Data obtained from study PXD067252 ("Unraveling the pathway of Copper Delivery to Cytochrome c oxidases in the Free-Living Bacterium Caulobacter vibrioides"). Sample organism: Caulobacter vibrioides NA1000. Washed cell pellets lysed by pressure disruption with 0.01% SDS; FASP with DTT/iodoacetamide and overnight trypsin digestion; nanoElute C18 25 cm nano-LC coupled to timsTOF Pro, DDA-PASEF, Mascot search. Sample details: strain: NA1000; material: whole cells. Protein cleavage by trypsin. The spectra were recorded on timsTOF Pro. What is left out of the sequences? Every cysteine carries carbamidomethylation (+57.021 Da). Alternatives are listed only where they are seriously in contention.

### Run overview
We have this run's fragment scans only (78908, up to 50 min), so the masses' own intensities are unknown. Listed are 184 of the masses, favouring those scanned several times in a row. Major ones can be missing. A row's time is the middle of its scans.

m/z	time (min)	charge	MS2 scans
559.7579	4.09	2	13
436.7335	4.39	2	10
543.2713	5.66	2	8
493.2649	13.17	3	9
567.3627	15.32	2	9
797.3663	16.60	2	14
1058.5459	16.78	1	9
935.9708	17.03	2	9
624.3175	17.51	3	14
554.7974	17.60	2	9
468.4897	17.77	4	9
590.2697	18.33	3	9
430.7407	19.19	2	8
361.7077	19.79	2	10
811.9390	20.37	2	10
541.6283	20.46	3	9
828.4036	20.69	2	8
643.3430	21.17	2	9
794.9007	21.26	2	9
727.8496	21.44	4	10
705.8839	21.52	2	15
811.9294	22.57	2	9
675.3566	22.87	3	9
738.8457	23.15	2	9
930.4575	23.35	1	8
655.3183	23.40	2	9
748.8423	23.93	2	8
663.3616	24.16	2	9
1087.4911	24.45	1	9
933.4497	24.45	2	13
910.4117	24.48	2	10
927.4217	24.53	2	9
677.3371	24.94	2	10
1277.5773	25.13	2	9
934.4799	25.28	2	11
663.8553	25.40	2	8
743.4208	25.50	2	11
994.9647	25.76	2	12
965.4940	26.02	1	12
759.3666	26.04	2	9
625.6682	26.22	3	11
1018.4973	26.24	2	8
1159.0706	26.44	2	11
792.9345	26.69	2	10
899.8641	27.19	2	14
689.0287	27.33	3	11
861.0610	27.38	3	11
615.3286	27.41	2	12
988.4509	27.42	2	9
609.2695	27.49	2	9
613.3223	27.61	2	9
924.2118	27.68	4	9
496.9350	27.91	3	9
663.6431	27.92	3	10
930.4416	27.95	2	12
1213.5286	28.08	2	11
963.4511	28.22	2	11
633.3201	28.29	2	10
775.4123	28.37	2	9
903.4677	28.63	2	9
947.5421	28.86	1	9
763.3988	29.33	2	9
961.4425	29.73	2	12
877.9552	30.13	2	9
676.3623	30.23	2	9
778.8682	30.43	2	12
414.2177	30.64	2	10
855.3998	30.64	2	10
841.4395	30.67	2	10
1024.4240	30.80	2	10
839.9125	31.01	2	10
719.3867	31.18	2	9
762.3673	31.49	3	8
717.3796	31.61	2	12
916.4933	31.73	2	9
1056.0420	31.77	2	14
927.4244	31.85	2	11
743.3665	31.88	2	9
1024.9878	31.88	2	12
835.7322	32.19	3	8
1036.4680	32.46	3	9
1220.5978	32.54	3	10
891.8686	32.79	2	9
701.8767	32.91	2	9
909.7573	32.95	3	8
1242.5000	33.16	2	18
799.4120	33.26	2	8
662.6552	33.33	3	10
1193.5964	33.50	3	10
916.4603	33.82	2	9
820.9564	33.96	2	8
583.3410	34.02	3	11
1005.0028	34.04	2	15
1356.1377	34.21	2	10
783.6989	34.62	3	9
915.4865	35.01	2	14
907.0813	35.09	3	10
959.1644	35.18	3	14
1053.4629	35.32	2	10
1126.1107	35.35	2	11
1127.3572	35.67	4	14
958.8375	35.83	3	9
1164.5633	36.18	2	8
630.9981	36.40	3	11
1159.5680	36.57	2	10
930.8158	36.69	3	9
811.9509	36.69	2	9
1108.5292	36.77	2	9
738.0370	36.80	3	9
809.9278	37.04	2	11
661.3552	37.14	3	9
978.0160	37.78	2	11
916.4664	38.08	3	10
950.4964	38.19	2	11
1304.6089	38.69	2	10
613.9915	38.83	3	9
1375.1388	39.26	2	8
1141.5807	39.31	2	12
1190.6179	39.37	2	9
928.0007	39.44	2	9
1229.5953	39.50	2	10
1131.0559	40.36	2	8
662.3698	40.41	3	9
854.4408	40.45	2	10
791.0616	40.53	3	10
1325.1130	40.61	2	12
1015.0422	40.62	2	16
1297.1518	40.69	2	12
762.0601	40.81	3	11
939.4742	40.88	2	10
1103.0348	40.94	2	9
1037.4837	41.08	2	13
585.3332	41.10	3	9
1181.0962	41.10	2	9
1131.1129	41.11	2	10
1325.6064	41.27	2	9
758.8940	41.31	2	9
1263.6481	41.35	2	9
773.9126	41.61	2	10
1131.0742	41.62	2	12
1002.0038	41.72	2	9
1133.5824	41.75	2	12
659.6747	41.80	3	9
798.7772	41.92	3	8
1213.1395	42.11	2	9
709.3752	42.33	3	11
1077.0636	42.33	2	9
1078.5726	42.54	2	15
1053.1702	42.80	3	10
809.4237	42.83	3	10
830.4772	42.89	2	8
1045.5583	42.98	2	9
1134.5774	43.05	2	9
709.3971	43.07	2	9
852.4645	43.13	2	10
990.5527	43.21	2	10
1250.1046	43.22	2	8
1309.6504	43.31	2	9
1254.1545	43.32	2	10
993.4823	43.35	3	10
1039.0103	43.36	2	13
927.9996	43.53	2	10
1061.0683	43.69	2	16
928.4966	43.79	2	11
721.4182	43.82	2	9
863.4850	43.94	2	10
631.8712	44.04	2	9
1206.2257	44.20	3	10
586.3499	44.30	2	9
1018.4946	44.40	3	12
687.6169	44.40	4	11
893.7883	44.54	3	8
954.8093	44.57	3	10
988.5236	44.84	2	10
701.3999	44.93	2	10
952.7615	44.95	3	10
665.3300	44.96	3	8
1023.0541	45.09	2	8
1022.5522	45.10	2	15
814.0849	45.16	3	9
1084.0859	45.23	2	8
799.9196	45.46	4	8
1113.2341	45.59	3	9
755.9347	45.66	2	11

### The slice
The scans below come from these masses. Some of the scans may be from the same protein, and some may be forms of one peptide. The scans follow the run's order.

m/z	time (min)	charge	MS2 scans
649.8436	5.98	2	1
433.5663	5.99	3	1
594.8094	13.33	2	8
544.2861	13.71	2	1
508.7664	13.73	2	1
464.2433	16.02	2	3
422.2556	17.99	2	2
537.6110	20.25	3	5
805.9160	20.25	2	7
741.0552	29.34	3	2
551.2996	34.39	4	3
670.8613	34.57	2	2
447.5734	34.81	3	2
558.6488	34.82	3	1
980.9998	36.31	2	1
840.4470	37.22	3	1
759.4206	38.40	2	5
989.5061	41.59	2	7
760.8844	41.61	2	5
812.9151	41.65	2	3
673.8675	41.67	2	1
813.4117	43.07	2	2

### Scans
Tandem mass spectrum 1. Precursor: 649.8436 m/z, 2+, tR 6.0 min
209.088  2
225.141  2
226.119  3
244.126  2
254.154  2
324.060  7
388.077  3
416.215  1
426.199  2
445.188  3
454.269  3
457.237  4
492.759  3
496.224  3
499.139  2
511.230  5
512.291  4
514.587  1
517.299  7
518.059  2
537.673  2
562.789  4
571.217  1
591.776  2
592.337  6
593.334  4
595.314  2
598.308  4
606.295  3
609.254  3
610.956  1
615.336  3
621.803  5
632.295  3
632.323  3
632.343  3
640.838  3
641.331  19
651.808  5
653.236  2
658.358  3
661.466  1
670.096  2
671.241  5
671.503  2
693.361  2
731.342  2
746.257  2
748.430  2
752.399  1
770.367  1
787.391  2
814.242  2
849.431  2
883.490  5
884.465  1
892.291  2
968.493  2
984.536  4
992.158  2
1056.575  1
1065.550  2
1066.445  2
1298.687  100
Ions assigned: 512.291 (y4), 641.331 (y5), 883.490 (y7), 984.536 (y8), 492.759 (y8^2), 592.337 (y10^2), 244.126 (b2), 416.215 (b4), 658.358 (b6), 787.391 (b7), 562.789 (b10^2), 752.399 (y6-17), 226.119 (b2-18), 770.367 (b7-17), 640.838 (prec-18^2), 1298.687 (prec)
Assignment: DKATNKEHSIR
Confidence: near certain
Protein: a variant or close relative of Chaperone protein DnaK (dnaK, P20442)

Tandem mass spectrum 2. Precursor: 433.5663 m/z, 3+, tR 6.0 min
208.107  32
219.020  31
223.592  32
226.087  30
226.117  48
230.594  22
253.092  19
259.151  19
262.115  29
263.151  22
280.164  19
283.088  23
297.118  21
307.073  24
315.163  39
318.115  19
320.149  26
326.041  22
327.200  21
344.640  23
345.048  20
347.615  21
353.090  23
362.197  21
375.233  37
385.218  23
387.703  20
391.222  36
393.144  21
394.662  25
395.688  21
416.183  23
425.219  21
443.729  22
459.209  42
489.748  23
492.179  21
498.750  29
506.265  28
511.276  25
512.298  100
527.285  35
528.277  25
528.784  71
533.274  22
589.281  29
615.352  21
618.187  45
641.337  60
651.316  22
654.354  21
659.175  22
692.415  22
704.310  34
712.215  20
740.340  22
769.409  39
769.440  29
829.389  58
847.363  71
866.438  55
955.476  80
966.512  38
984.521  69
Same neutral mass as scan 1, at another charge and at about the same time. Recurring here: scan 1's y4, y5 and y8.
Ions assigned: 375.233 (y3), 512.298 (y4), 641.337 (y5), 769.440 (y6), 385.218 (y6^2), 984.521 (y8), 528.277 (y9^2), 315.163 (b3), 866.438 (y7-17), 966.512 (y8-18), 226.117 (b2-18)
Assignment: DKATNKEHSIR
Confidence: near certain
Protein: a variant or close relative of Chaperone protein DnaK (dnaK, P20442)

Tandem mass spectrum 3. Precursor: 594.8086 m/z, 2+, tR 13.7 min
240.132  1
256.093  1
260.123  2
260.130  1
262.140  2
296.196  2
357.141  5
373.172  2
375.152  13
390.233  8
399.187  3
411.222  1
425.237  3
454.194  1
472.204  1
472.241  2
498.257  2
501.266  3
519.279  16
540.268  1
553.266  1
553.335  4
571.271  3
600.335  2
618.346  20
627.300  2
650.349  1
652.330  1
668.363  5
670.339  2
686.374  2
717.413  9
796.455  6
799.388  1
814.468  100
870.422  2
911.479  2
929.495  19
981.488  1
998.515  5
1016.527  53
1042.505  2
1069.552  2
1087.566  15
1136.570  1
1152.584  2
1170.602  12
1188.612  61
Ions assigned: 262.140 (y2), 390.233 (y3), 519.279 (y4), 618.346 (y5), 717.413 (y6), 814.468 (y7), 929.495 (y8), 1016.527 (y9), 1087.566 (y10), 260.123 (b3), 375.152 (b4), 472.204 (b5), 571.271 (b6), 670.339 (b7), 799.388 (b8), 1042.505 (b10), 501.266 (y4-18), 600.335 (y5-18), 796.455 (y7-18), 911.479 (y8-18), 998.515 (y9-18), 1069.552 (y10-18), 357.141 (b4-18), 454.194 (b5-18), 553.266 (b6-18), 652.330 (b7-18), 1188.612 (prec), 296.196 (int. PVV), 373.172 (int. EKD), 399.187 (int. SDPV), 411.222 (int. DPVV), 425.237 (int. PVVE), 472.241 (int. VEKD), 553.335 (int. PVVEK), 668.363 (int. PVVEKD)
Assignment: TASDPVVEKDK
Confidence: near certain
Protein: Chaperone protein DnaK (dnaK, P20442)

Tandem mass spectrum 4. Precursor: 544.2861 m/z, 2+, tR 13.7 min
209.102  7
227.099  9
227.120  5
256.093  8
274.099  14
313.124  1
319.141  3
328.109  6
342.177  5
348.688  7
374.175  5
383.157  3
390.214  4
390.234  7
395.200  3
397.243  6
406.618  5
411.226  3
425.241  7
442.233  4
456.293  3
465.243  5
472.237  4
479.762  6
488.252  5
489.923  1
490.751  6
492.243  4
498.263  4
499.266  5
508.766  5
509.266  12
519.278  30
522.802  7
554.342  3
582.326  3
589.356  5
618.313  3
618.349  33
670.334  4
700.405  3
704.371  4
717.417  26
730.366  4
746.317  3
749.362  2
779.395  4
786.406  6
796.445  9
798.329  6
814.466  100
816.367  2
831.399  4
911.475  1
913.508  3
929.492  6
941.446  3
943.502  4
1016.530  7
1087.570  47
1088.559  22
Compared with scan 3, this peptide measures about 101.04 Da lighter. The peaks in common include that scan's y3, y4, y5, y6, y7, y8 and y9. Moved by the same mass: that scan's b4 to 274.099 (b3 here), b10 to 941.446 (b9 here).
Ions assigned: 390.234 (y3), 519.278 (y4), 618.349 (y5), 717.417 (y6), 814.466 (y7), 929.492 (y8), 465.243 (y8^2), 1016.530 (y9), 508.766 (y9^2), 274.099 (b3), 941.446 (b9), 796.445 (y7-18), 911.475 (y8-18), 256.093 (b3-18), 411.226 (int. DPVV), 425.241 (int. PVVE), 472.237 (int. VEKD)
Assignment: ASDPVVEKDK
Confidence: near certain
Protein: Chaperone protein DnaK (dnaK, P20442)

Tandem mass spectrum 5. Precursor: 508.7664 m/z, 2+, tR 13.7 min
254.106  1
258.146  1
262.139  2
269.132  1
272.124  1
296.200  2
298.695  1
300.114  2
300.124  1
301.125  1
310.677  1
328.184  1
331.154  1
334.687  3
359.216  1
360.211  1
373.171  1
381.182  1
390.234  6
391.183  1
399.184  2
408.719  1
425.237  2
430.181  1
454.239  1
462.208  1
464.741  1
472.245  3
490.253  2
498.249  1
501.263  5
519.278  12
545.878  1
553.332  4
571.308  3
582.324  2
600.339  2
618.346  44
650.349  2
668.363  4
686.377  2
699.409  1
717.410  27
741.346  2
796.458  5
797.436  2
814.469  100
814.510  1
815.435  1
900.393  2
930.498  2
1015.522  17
Relative to scan 4, this peptide measures about 71.04 Da lighter. Shared peaks include scan 4's y3, y4, y5, y6 and y7.
Ions assigned: 262.139 (y2), 390.234 (y3), 519.278 (y4), 618.346 (y5), 717.410 (y6), 359.216 (y6^2), 814.469 (y7), 300.114 (b3), 399.184 (b4), 498.249 (b5), 501.263 (y4-18), 600.339 (y5-18), 699.409 (y6-18), 796.458 (y7-18), 797.436 (y7-17), 381.182 (b4-18), 272.124 (a3), 258.146 (int. EK), 328.184 (int. VVE), 373.171 (int. EKD), 425.237 (int. PVVE), 553.332 (int. PVVEK), 668.363 (int. PVVEKD)
Assignment: SDPVVEKDK
Confidence: near certain
Protein: Chaperone protein DnaK (dnaK, P20442)

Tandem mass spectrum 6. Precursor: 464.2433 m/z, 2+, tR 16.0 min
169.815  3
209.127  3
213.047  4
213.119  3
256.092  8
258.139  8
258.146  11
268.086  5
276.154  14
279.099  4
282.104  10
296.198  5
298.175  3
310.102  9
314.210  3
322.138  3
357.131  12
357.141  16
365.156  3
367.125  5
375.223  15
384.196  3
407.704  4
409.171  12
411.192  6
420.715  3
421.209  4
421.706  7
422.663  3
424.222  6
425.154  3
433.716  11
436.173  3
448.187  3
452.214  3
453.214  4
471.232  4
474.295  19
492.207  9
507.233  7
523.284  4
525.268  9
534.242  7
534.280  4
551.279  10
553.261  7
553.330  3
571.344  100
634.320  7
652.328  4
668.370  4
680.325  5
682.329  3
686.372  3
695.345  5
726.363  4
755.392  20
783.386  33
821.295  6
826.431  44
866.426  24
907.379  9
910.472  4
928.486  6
Ions assigned: 276.154 (y2), 375.223 (y3), 474.295 (y4), 571.344 (y5), 686.372 (y6), 755.392 (y7), 826.431 (y8), 357.141 (b4), 553.261 (b6), 652.328 (b7), 258.146 (y2-18), 553.330 (y5-18), 634.320 (b7-18), 525.268 (a6), 256.092 (int. AS[-18.0106]D), 296.198 (int. PVV)
Assignment: TAS[-18.0106]DPVVEK
Confidence: likely
Runners-up: TASD[-18.0106]PVVEK (long shot)
These differ only in where the modification sits.
Protein: Chaperone protein DnaK (dnaK, P20442)

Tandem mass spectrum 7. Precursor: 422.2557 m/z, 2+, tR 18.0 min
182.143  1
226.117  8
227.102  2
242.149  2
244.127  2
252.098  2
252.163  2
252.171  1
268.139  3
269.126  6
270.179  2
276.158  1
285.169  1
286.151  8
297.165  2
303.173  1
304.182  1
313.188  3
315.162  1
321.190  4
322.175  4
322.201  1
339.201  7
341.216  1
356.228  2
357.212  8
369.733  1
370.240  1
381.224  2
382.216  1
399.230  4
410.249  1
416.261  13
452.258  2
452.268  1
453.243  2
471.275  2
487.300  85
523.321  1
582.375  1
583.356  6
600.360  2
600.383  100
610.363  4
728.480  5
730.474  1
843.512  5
Ions assigned: 303.173 (y2), 416.261 (y3), 487.300 (y4), 600.383 (y5), 728.480 (y6), 244.127 (b2), 357.212 (b3), 285.169 (y2-18), 286.151 (y2-17), 399.230 (y3-17), 583.356 (y5-17), 356.228 (y6-17^2), 226.117 (b2-18), 227.102 (b2-17), 339.201 (b3-18), 523.321 (b5-18), 242.149 (int. LQ), 313.188 (int. ALQ)
Assignment: DKLALQR
Confidence: near certain
Protein: Chaperone protein DnaK (dnaK, P20442)

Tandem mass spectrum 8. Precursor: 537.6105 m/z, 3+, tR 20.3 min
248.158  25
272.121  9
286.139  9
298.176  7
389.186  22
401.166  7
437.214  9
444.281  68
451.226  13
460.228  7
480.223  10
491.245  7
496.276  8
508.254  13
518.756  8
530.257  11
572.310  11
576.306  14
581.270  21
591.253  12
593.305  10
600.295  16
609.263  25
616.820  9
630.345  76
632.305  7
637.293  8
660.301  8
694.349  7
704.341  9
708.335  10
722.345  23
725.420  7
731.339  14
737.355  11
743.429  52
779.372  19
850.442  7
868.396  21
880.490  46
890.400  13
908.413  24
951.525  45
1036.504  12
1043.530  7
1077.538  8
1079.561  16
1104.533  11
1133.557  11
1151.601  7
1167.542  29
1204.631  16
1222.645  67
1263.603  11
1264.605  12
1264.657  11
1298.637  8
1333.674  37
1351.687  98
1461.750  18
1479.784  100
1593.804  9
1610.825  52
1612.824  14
Ions assigned: 248.158 (y2), 444.281 (y4), 630.345 (y6), 743.429 (y7), 880.490 (y8), 951.525 (y9), 1151.601 (y11), 576.306 (y11^2), 1222.645 (y12), 1351.687 (y13), 1479.784 (y14), 389.186 (b3), 460.228 (b4), 660.301 (b6), 731.339 (b7), 868.396 (b8), 491.245 (b9^2), 1167.542 (b11), 1264.605 (b12), 725.420 (y7-18), 1204.631 (y12-18), 1333.674 (y13-18), 632.305 (a6), 1610.825 (prec), 298.176 (int. PVT), 401.166 (int. EAAE), 437.214 (int. HLGE)
Assignment: MKEAAEAHLGEPVTK
Confidence: near certain
Protein: Chaperone protein DnaK (dnaK, P20442)

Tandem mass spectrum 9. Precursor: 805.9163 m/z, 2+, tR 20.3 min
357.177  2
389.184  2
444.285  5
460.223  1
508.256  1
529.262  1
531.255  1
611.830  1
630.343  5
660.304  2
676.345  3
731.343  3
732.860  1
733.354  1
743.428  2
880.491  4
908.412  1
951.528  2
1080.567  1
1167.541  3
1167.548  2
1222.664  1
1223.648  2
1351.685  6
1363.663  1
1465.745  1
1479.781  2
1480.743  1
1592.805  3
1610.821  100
The same neutral mass as scan 8, in a different charge state and at about the same time. Shared peaks include that scan's b11, y4, y6, y7, y8, y9, y13 and y14.
Ions assigned: 444.285 (y4), 630.343 (y6), 743.428 (y7), 880.491 (y8), 951.528 (y9), 1080.567 (y10), 611.830 (y12^2), 1351.685 (y13), 676.345 (y13^2), 1479.781 (y14), 389.184 (b3), 460.223 (b4), 531.255 (b5), 660.304 (b6), 731.343 (b7), 1167.548 (b11), 1363.663 (b13), 732.860 (b14^2), 1610.821 (prec)
Assignment: MKEAAEAHLGEPVTK
Confidence: near certain
Protein: Chaperone protein DnaK (dnaK, P20442)

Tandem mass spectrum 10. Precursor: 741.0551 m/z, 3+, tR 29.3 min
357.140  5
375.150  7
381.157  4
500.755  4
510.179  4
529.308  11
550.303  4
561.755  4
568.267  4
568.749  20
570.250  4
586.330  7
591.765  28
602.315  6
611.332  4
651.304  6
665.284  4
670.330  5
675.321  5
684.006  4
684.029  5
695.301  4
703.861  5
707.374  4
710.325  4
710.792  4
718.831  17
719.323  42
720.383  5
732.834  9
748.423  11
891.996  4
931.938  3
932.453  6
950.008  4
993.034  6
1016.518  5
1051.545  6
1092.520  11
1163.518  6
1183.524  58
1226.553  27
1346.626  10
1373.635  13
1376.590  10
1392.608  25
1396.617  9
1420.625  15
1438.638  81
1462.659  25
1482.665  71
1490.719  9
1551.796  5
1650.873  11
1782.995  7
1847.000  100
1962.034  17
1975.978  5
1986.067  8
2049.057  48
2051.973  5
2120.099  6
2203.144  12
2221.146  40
Against scan 3, this peptide measures about 1032.54 Da heavier. Shared peaks include scan 3's b4 and b7. Shifted by that mass: that scan's y4 to 1551.796 (y13 here), y5 to 1650.873 (y14 here), y7 to 1847.000 (y16 here), y8 to 1962.034 (y17 here), y9 to 2049.057 (y18 here).
Ions assigned: 748.423 (y6), 1051.545 (y9), 1551.796 (y13), 1650.873 (y14), 1847.000 (y16), 1962.034 (y17), 2049.057 (y18), 2120.099 (y19), 375.150 (b4), 670.330 (b7), 931.938 (b17^2), 1975.978 (b18), 1782.995 (y16-64), 1016.518 (y18-17^2), 357.140 (b4-18), 2221.146 (prec), 602.315 (int. PYEIV)
Assignment: TASDPVVEKDKGM[+15.9949]VPYEIVK
Confidence: near certain
Protein: Chaperone protein DnaK (dnaK, P20442)

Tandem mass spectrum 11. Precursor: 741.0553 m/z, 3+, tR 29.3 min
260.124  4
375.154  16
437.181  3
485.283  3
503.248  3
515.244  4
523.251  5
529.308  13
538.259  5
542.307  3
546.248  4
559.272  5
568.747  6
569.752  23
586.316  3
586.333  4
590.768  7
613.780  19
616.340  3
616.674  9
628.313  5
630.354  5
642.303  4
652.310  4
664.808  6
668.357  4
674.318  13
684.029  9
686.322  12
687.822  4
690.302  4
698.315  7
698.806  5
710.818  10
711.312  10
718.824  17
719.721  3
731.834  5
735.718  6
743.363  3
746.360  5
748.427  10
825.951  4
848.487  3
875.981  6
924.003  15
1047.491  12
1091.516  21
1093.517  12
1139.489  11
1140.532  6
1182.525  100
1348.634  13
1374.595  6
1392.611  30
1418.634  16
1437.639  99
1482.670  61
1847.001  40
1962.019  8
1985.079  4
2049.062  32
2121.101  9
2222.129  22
Same precursor as scan 10 and at about the same time. Recurring here: scan 10's b4, y6, y16, y17 and y18.
Ions assigned: 748.427 (y6), 825.951 (y14^2), 1847.001 (y16), 924.003 (y16^2), 1962.019 (y17), 2049.062 (y18), 260.124 (b3), 375.154 (b4), 687.822 (b13^2), 719.721 (prec-64^3)
Assignment: TASDPVVEKDKGM[+15.9949]VPYEIVK
Confidence: very likely
Protein: Chaperone protein DnaK (dnaK, P20442)

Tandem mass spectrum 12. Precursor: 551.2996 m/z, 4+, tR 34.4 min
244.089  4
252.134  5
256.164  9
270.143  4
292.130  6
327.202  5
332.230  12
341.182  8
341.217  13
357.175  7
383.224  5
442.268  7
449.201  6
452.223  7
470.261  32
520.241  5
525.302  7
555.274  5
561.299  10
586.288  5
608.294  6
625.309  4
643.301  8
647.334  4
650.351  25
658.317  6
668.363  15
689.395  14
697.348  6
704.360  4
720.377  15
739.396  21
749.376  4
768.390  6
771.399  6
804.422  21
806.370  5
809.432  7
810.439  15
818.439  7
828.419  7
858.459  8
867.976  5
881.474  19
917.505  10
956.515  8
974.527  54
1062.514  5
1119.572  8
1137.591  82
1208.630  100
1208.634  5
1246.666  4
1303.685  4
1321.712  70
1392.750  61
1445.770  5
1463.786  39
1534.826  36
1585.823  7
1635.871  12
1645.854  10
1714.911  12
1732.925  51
Ions assigned: 332.230 (y3), 561.299 (y5), 689.395 (y6), 804.422 (y7), 917.505 (y8), 974.527 (y9), 1137.591 (y10), 1208.630 (y11), 1321.712 (y12), 1392.750 (y13), 1463.786 (y14), 1534.826 (y15), 1635.871 (y16), 818.439 (y16^2), 1732.925 (y17), 341.217 (b3), 470.261 (b4), 668.363 (b6), 739.396 (b7), 810.439 (b8), 881.474 (b9), 956.515 (y9-18), 1119.572 (y10-18), 1445.770 (y14-18), 809.432 (y16-18^2), 1714.911 (y17-18), 858.459 (y17-17^2), 650.351 (b6-18), 442.268 (a4), 252.134 (int. PTA-18), 256.164 (int. AAL), 270.143 (int. PTA), 292.130 (int. AYG), 327.202 (int. AAAL), 341.182 (int. PTAA), 357.175 (int. INE), 449.201 (int. YGLD), 525.302 (int. PTAAAL)
Assignment: IINEPTAAALAYGLDKNDGKK
Confidence: near certain
Protein: Chaperone protein DnaK (dnaK, P20442)

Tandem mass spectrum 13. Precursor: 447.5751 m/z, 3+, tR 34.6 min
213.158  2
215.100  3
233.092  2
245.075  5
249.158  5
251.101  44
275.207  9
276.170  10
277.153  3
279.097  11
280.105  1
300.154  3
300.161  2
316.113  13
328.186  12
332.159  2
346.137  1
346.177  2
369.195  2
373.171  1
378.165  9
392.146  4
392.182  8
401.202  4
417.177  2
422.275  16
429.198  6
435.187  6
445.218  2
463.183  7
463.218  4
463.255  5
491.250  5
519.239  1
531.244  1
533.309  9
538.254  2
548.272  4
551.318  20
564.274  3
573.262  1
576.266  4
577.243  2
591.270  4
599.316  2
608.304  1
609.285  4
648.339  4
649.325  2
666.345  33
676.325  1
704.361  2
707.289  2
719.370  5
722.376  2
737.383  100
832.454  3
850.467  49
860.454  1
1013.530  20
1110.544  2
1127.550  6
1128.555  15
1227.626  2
Ions assigned: 275.207 (y2), 422.275 (y3), 551.318 (y4), 666.345 (y5), 737.383 (y6), 369.195 (y6^2), 850.467 (y7), 1013.530 (y8), 1128.555 (y9), 1227.626 (y10), 213.158 (b2), 328.186 (b3), 491.250 (b4), 533.309 (y4-18), 648.339 (y5-18), 649.325 (y5-17), 719.370 (y6-18), 832.454 (y7-18), 1110.544 (y9-18), 463.255 (a4), 215.100 (int. VD), 245.075 (int. DE), 249.158 (int. YL-28), 251.101 (int. DY-28), 276.170 (int. FK), 277.153 (int. YL), 279.097 (int. DY), 300.154 (int. LAD), 316.113 (int. ADE), 378.165 (int. VDY), 392.146 (int. DEF), 392.182 (int. DYL), 429.198 (int. LADE), 463.183 (int. ADEF), 463.218 (int. DYLA)
Assignment: IVDYLADEFKK
Confidence: near certain
Protein: Chaperone protein DnaK (dnaK, P20442)

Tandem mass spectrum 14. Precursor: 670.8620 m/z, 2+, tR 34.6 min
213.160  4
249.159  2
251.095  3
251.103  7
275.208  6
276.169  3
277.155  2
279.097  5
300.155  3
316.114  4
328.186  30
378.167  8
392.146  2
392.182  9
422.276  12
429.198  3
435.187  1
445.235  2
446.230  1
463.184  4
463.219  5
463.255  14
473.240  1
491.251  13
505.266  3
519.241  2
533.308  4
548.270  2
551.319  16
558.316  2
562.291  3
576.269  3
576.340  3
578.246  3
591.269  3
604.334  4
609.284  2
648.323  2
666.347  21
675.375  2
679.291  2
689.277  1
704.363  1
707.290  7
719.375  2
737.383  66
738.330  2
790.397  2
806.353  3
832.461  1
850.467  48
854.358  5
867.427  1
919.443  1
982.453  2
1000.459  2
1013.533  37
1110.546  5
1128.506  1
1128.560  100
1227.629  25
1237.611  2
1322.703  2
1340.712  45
The same neutral mass as scan 13, at another charge and at about the same time. Recurring here: scan 13's y3, y4, y5, y6, y7, y8, y9 and y10.
Ions assigned: 275.208 (y2), 422.276 (y3), 551.319 (y4), 666.347 (y5), 737.383 (y6), 850.467 (y7), 1013.533 (y8), 1128.560 (y9), 1227.629 (y10), 213.160 (b2), 328.186 (b3), 491.251 (b4), 604.334 (b5), 675.375 (b6), 790.397 (b7), 919.443 (b8), 533.308 (y4-18), 719.375 (y6-18), 832.461 (y7-18), 1110.546 (y9-18), 473.240 (b4-18), 463.255 (a4), 576.340 (a5), 1340.712 (prec), 249.159 (int. YL-28), 251.103 (int. DY-28), 276.169 (int. FK), 277.155 (int. YL), 279.097 (int. DY), 300.155 (int. LAD), 316.114 (int. ADE), 378.167 (int. VDY), 392.146 (int. DEF), 392.182 (int. DYL), 429.198 (int. LADE), 463.184 (int. ADEF), 463.219 (int. DYLA)
Assignment: IVDYLADEFKK
Confidence: near certain
Protein: Chaperone protein DnaK (dnaK, P20442)

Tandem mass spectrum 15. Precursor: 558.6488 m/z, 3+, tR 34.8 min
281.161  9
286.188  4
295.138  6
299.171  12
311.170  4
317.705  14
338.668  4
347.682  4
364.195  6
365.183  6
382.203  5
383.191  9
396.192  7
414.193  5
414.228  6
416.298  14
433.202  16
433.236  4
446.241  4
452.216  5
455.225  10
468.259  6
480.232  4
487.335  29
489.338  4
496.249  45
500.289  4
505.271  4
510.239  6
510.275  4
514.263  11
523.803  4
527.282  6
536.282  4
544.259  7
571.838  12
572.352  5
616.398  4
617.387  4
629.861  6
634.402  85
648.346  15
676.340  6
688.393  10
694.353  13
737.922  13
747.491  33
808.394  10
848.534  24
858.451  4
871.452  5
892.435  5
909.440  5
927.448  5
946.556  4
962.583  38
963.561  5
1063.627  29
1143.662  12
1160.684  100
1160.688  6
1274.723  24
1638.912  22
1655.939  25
Ions assigned: 416.298 (y3), 487.335 (y4), 634.402 (y5), 317.705 (y5^2), 747.491 (y6), 848.534 (y7), 962.583 (y8), 1063.627 (y9), 1160.684 (y10), 1274.723 (y11), 688.393 (y12^2), 737.922 (y13^2), 299.171 (b3), 514.263 (b5), 927.448 (b9), 286.188 (y2-17), 523.803 (y9-17^2), 1143.662 (y10-17), 571.838 (y10-18^2), 281.161 (b3-18), 383.191 (b4-17), 496.249 (b5-18), 694.353 (b7-18), 808.394 (b8-18), 909.440 (b9-18), 527.282 (int. PTNTL)
Assignment: QAVTNPTNTLFAIKR
Confidence: near certain
Protein: Chaperone protein DnaK (dnaK, P20442)

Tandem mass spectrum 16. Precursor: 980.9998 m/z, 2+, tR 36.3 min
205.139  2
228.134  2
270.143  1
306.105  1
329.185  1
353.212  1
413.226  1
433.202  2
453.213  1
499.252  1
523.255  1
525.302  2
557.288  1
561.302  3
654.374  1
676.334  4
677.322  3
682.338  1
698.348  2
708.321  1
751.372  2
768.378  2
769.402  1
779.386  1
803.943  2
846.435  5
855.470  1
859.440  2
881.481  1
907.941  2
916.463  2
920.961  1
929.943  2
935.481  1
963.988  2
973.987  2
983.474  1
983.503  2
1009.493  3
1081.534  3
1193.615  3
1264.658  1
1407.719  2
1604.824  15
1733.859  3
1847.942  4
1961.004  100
Ions assigned: 433.202 (y4), 561.302 (y5), 676.334 (y6), 846.435 (y8), 1009.493 (y9), 1193.615 (y11), 1264.658 (y12), 1604.824 (y16), 1733.859 (y17), 1847.942 (y18), 228.134 (b2), 768.378 (b8), 881.481 (b9), 907.941 (b18^2), 751.372 (b8-17), 935.481 (b10-17), 329.185 (a3), 1961.004 (prec), 270.143 (int. PTA), 525.302 (int. PTAAAL)
Assignment: INEPTAAALAYGLDKNDGK
Confidence: near certain
Protein: Chaperone protein DnaK (dnaK, P20442)

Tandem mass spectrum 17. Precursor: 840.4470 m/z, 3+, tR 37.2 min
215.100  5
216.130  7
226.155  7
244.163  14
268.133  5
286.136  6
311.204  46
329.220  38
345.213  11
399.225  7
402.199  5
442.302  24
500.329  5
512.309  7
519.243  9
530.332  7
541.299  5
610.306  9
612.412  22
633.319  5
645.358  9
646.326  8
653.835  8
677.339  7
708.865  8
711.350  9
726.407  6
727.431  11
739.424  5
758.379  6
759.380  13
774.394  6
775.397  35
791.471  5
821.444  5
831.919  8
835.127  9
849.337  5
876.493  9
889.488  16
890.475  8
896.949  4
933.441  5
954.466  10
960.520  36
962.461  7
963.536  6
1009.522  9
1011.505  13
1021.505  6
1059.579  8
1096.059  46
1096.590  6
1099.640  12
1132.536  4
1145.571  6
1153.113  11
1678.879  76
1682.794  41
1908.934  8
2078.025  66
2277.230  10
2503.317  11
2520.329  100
Ions assigned: 244.163 (y2), 345.213 (y3), 530.332 (y5), 645.358 (y6), 889.488 (y8), 960.520 (y9), 1059.579 (y10), 610.306 (y11^2), 653.835 (y12^2), 896.949 (y17^2), 954.466 (y18^2), 2078.025 (y20), 1096.059 (y21^2), 329.220 (b3), 442.302 (b4), 612.412 (b6), 727.431 (b7), 1099.640 (b11), 226.155 (y2-18), 758.379 (y7-18), 759.380 (y7-17), 311.204 (b3-18), 399.225 (int. IGID), 402.199 (int. DGKT)
Assignment: SKIIGIDLGTTNSCVAIMDGKTPK
Confidence: near certain
Protein: Chaperone protein DnaK (dnaK, P20442)

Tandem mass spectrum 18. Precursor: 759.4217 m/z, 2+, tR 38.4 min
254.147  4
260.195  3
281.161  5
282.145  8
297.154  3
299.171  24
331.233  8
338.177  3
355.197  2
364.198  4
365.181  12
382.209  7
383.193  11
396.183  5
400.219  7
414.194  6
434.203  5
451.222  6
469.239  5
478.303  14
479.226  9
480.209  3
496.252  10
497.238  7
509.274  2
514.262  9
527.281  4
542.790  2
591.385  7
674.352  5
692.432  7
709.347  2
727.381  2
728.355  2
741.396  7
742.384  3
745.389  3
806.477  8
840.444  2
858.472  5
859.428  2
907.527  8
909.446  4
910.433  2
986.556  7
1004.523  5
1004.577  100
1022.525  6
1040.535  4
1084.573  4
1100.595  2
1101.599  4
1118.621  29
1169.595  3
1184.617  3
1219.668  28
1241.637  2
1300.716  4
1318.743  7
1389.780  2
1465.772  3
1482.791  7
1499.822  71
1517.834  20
Against scan 15, the neutral mass is about 156.10 Da lighter. Shared peaks include scan 15's b3 and b5. Shifted by that mass: that scan's y3 to 260.195 (y2 here), y4 to 331.233 (y3 here), y5 to 478.303 (y4 here), y6 to 591.385 (y5 here), y7 to 692.432 (y6 here).
Ions assigned: 260.195 (y2), 331.233 (y3), 478.303 (y4), 591.385 (y5), 692.432 (y6), 806.477 (y7), 907.527 (y8), 1004.577 (y9), 1118.621 (y10), 1219.668 (y11), 1318.743 (y12), 1389.780 (y13), 299.171 (b3), 400.219 (b4), 514.262 (b5), 1040.535 (b10), 986.556 (y9-18), 1101.599 (y10-17), 1300.716 (y12-18), 281.161 (b3-18), 282.145 (b3-17), 382.209 (b4-18), 383.193 (b4-17), 496.252 (b5-18), 497.238 (b5-17), 909.446 (b9-18), 910.433 (b9-17), 1022.525 (b10-18), 1169.595 (b11-18), 1517.834 (prec), 527.281 (int. PTNTL), 674.352 (int. PTNTLF)
Assignment: QAVTNPTNTLFAIK
Confidence: near certain
Protein: Chaperone protein DnaK (dnaK, P20442)

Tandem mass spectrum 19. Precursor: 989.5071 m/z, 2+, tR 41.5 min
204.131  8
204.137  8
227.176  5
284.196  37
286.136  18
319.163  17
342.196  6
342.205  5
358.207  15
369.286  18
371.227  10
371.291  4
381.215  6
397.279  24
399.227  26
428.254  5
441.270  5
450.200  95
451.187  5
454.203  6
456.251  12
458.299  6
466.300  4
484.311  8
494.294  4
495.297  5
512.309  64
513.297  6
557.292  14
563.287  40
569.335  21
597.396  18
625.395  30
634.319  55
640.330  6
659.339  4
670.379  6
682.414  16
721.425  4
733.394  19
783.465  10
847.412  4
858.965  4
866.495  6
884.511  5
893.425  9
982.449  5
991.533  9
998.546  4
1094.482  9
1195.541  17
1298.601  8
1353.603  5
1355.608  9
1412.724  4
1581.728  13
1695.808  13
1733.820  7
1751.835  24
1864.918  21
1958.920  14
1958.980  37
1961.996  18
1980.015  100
Ions assigned: 204.137 (y2), 319.163 (y3), 450.200 (y4), 563.287 (y5), 634.319 (y6), 733.394 (y7), 893.425 (y8), 1195.541 (y11), 1353.603 (y13), 1581.728 (y15), 1751.835 (y17), 1864.918 (y18), 227.176 (b2), 284.196 (b3), 397.279 (b4), 512.309 (b5), 625.395 (b6), 682.414 (b7), 783.465 (b8), 884.511 (b9), 998.546 (b10), 1733.820 (y17-18), 494.294 (b5-18), 866.495 (b9-18), 369.286 (a4), 484.311 (a5), 597.396 (a6), 342.205 (int. IDL), 399.227 (int. IGID)
Assignment: IIGIDLGTTNSCVAIMDGK
Confidence: near certain
Protein: Chaperone protein DnaK (dnaK, P20442)

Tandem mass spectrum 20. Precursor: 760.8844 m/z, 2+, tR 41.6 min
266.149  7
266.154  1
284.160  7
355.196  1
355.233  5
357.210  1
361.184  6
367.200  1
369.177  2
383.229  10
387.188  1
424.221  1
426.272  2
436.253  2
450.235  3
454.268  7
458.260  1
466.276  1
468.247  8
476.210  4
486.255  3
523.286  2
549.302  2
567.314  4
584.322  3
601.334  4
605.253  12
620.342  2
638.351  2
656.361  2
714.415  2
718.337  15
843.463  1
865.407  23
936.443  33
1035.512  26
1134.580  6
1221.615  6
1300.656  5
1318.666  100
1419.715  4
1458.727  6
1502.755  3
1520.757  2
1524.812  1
Ions assigned: 361.184 (y3), 476.210 (y4), 605.253 (y5), 718.337 (y6), 865.407 (y7), 936.443 (y8), 1035.512 (y9), 1134.580 (y10), 1221.615 (y11), 1318.666 (y12), 1419.715 (y13), 387.188 (b4), 486.255 (b5), 656.361 (b7), 1300.656 (y12-18), 369.177 (b4-18), 468.247 (b5-18), 567.314 (b6-18), 638.351 (b7-18), 458.260 (a5), 1520.757 (prec), 266.149 (int. PSV-18), 284.160 (int. PSV), 383.229 (int. PSVV), 454.268 (int. PSVVA), 601.334 (int. PSVVAF)
Assignment: TTPSVVAFLEDGER
Confidence: near certain
Protein: Chaperone protein DnaK (dnaK, P20442)

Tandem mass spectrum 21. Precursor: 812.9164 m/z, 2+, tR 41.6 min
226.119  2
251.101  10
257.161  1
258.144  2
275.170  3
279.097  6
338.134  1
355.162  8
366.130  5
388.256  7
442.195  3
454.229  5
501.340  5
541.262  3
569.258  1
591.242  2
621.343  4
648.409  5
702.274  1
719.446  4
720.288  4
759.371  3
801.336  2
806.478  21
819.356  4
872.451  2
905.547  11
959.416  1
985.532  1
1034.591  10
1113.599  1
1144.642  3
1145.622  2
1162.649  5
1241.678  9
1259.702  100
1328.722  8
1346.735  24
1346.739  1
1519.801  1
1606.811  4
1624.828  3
Ions assigned: 275.170 (y2), 388.256 (y3), 501.340 (y4), 648.409 (y5), 719.446 (y6), 806.478 (y7), 905.547 (y8), 1034.591 (y9), 1162.649 (y10), 1259.702 (y11), 1346.735 (y12), 279.097 (b2), 366.130 (b3), 591.242 (b5), 720.288 (b6), 819.356 (b7), 257.161 (y2-18), 258.144 (y2-17), 1144.642 (y10-18), 1145.622 (y10-17), 621.343 (y11-18^2), 1328.722 (y12-18), 702.274 (b6-18), 801.336 (b7-18), 959.416 (b9-18), 251.101 (a2), 338.134 (a3), 1624.828 (prec), 226.119 (int. PQ), 355.162 (int. PQE), 442.195 (int. SPQE), 454.229 (int. PQEV), 541.262 (int. PQEVS)
Assignment: DYSPQEVSAFILQK
Confidence: near certain
Protein: Chaperone protein DnaK (dnaK, P20442)

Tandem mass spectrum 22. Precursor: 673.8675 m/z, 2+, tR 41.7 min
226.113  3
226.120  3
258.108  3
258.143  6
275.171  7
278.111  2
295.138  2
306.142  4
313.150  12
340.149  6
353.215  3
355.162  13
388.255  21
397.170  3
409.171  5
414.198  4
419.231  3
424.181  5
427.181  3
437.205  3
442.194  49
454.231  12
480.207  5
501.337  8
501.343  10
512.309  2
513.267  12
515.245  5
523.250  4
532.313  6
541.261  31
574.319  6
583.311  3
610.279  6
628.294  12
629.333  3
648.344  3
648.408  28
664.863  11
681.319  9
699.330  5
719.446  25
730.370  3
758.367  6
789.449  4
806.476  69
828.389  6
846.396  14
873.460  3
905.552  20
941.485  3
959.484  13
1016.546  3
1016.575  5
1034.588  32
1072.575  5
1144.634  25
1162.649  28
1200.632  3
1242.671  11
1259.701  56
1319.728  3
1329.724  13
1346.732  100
Against scan 21, the neutral mass is about 278.10 Da lighter. Shared peaks include scan 21's y4, y5, y6, y7, y8, y9, y10 and y11. Moved by the same mass: scan 21's b5 to 313.150 (b3 here), b6 to 442.194 (b4 here), b7 to 541.261 (b5 here).
Ions assigned: 275.171 (y2), 388.255 (y3), 501.337 (y4), 648.408 (y5), 719.446 (y6), 806.476 (y7), 905.552 (y8), 1034.588 (y9), 1162.649 (y10), 1259.701 (y11), 313.150 (b3), 442.194 (b4), 541.261 (b5), 628.294 (b6), 699.330 (b7), 846.396 (b8), 959.484 (b9), 1072.575 (b10), 1200.632 (b11), 258.143 (y2-17), 789.449 (y7-17), 1016.575 (y9-18), 1144.634 (y10-18), 1242.671 (y11-17), 295.138 (b3-18), 424.181 (b4-18), 523.250 (b5-18), 610.279 (b6-18), 681.319 (b7-18), 828.389 (b8-18), 414.198 (a4), 513.267 (a5), 664.863 (prec-18^2), 1346.732 (prec), 226.120 (int. PQ), 258.108 (int. QE), 355.162 (int. PQE), 419.231 (int. SAFI), 454.231 (int. PQEV)
Assignment: SPQEVSAFILQK
Confidence: near certain
Protein: Chaperone protein DnaK (dnaK, P20442)

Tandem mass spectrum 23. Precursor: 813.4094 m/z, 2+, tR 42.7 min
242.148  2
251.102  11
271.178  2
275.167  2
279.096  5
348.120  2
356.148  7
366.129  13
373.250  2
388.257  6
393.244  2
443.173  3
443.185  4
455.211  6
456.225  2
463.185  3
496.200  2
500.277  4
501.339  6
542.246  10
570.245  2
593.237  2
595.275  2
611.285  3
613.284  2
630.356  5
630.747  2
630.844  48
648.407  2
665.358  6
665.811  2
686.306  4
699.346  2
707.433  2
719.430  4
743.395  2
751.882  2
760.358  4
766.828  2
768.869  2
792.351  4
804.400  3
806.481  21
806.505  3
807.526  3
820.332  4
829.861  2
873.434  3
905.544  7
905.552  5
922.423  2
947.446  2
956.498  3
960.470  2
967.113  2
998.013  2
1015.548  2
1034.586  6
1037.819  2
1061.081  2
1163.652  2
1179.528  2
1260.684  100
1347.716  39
Relative to scan 21, this peptide measures about 0.99 Da heavier. Shared peaks include that scan's b3, y2, y3, y4, y5, y7, y8 and y9. Shifted by that mass: that scan's b7 to 820.332, y11 to 1260.684, y12 to 1347.716.
Ions assigned: 275.167 (y2), 388.257 (y3), 501.339 (y4), 648.407 (y5), 806.481 (y7), 905.544 (y8), 1034.586 (y9), 1260.684 (y11), 630.844 (y11^2), 1347.716 (y12), 279.096 (b2), 366.129 (b3), 463.185 (b4), 820.332 (b7), 665.358 (y12-18^2), 348.120 (b3-18), 251.102 (a2), 804.400 (prec-18^2), 242.148 (int. LQ), 455.211 (int. PQ[+0.9840]EV), 542.246 (int. PQ[+0.9840]EVS), 613.284 (int. PQ[+0.9840]EVSA)
Assignment: DYSPQ[+0.9840]EVSAFILQK
Confidence: near certain
Protein: Chaperone protein DnaK (dnaK, P20442)

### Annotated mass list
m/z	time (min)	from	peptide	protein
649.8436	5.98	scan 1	DKATNKEHSIR	a variant or close relative of dnaK
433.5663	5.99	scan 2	DKATNKEHSIR	a variant or close relative of dnaK
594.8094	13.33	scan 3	TASDPVVEKDK	dnaK
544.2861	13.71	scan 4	ASDPVVEKDK	dnaK
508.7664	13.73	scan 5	SDPVVEKDK	dnaK
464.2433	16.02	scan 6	TAS[-18.0106]DPVVEK (site uncertain)	dnaK
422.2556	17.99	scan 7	DKLALQR	dnaK
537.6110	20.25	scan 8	MKEAAEAHLGEPVTK	dnaK
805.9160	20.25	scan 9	MKEAAEAHLGEPVTK	dnaK
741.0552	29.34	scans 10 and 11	TASDPVVEKDKGM[+15.9949]VPYEIVK	dnaK
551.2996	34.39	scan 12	IINEPTAAALAYGLDKNDGKK	dnaK
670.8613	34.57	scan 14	IVDYLADEFKK	dnaK
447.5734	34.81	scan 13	IVDYLADEFKK	dnaK
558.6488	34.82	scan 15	QAVTNPTNTLFAIKR	dnaK
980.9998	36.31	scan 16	INEPTAAALAYGLDKNDGK	dnaK
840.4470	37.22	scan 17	SKIIGIDLGTTNSCVAIMDGKTPK	dnaK
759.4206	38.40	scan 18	QAVTNPTNTLFAIK	dnaK
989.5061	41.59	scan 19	IIGIDLGTTNSCVAIMDGK	dnaK
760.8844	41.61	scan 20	TTPSVVAFLEDGER	dnaK
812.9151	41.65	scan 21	DYSPQEVSAFILQK	dnaK
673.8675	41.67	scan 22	SPQEVSAFILQK	dnaK
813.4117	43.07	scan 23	DYSPQ[+0.9840]EVSAFILQK	dnaK

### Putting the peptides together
- Scans 1, 2, 3, 4, 5, 6, 7, 8, 9, 10, 11, 12, 13, 14, 15, 16, 17, 18, 19, 20, 21, 22 and 23: 18 peptides of Chaperone protein DnaK (dnaK, P20442) or of its close relatives.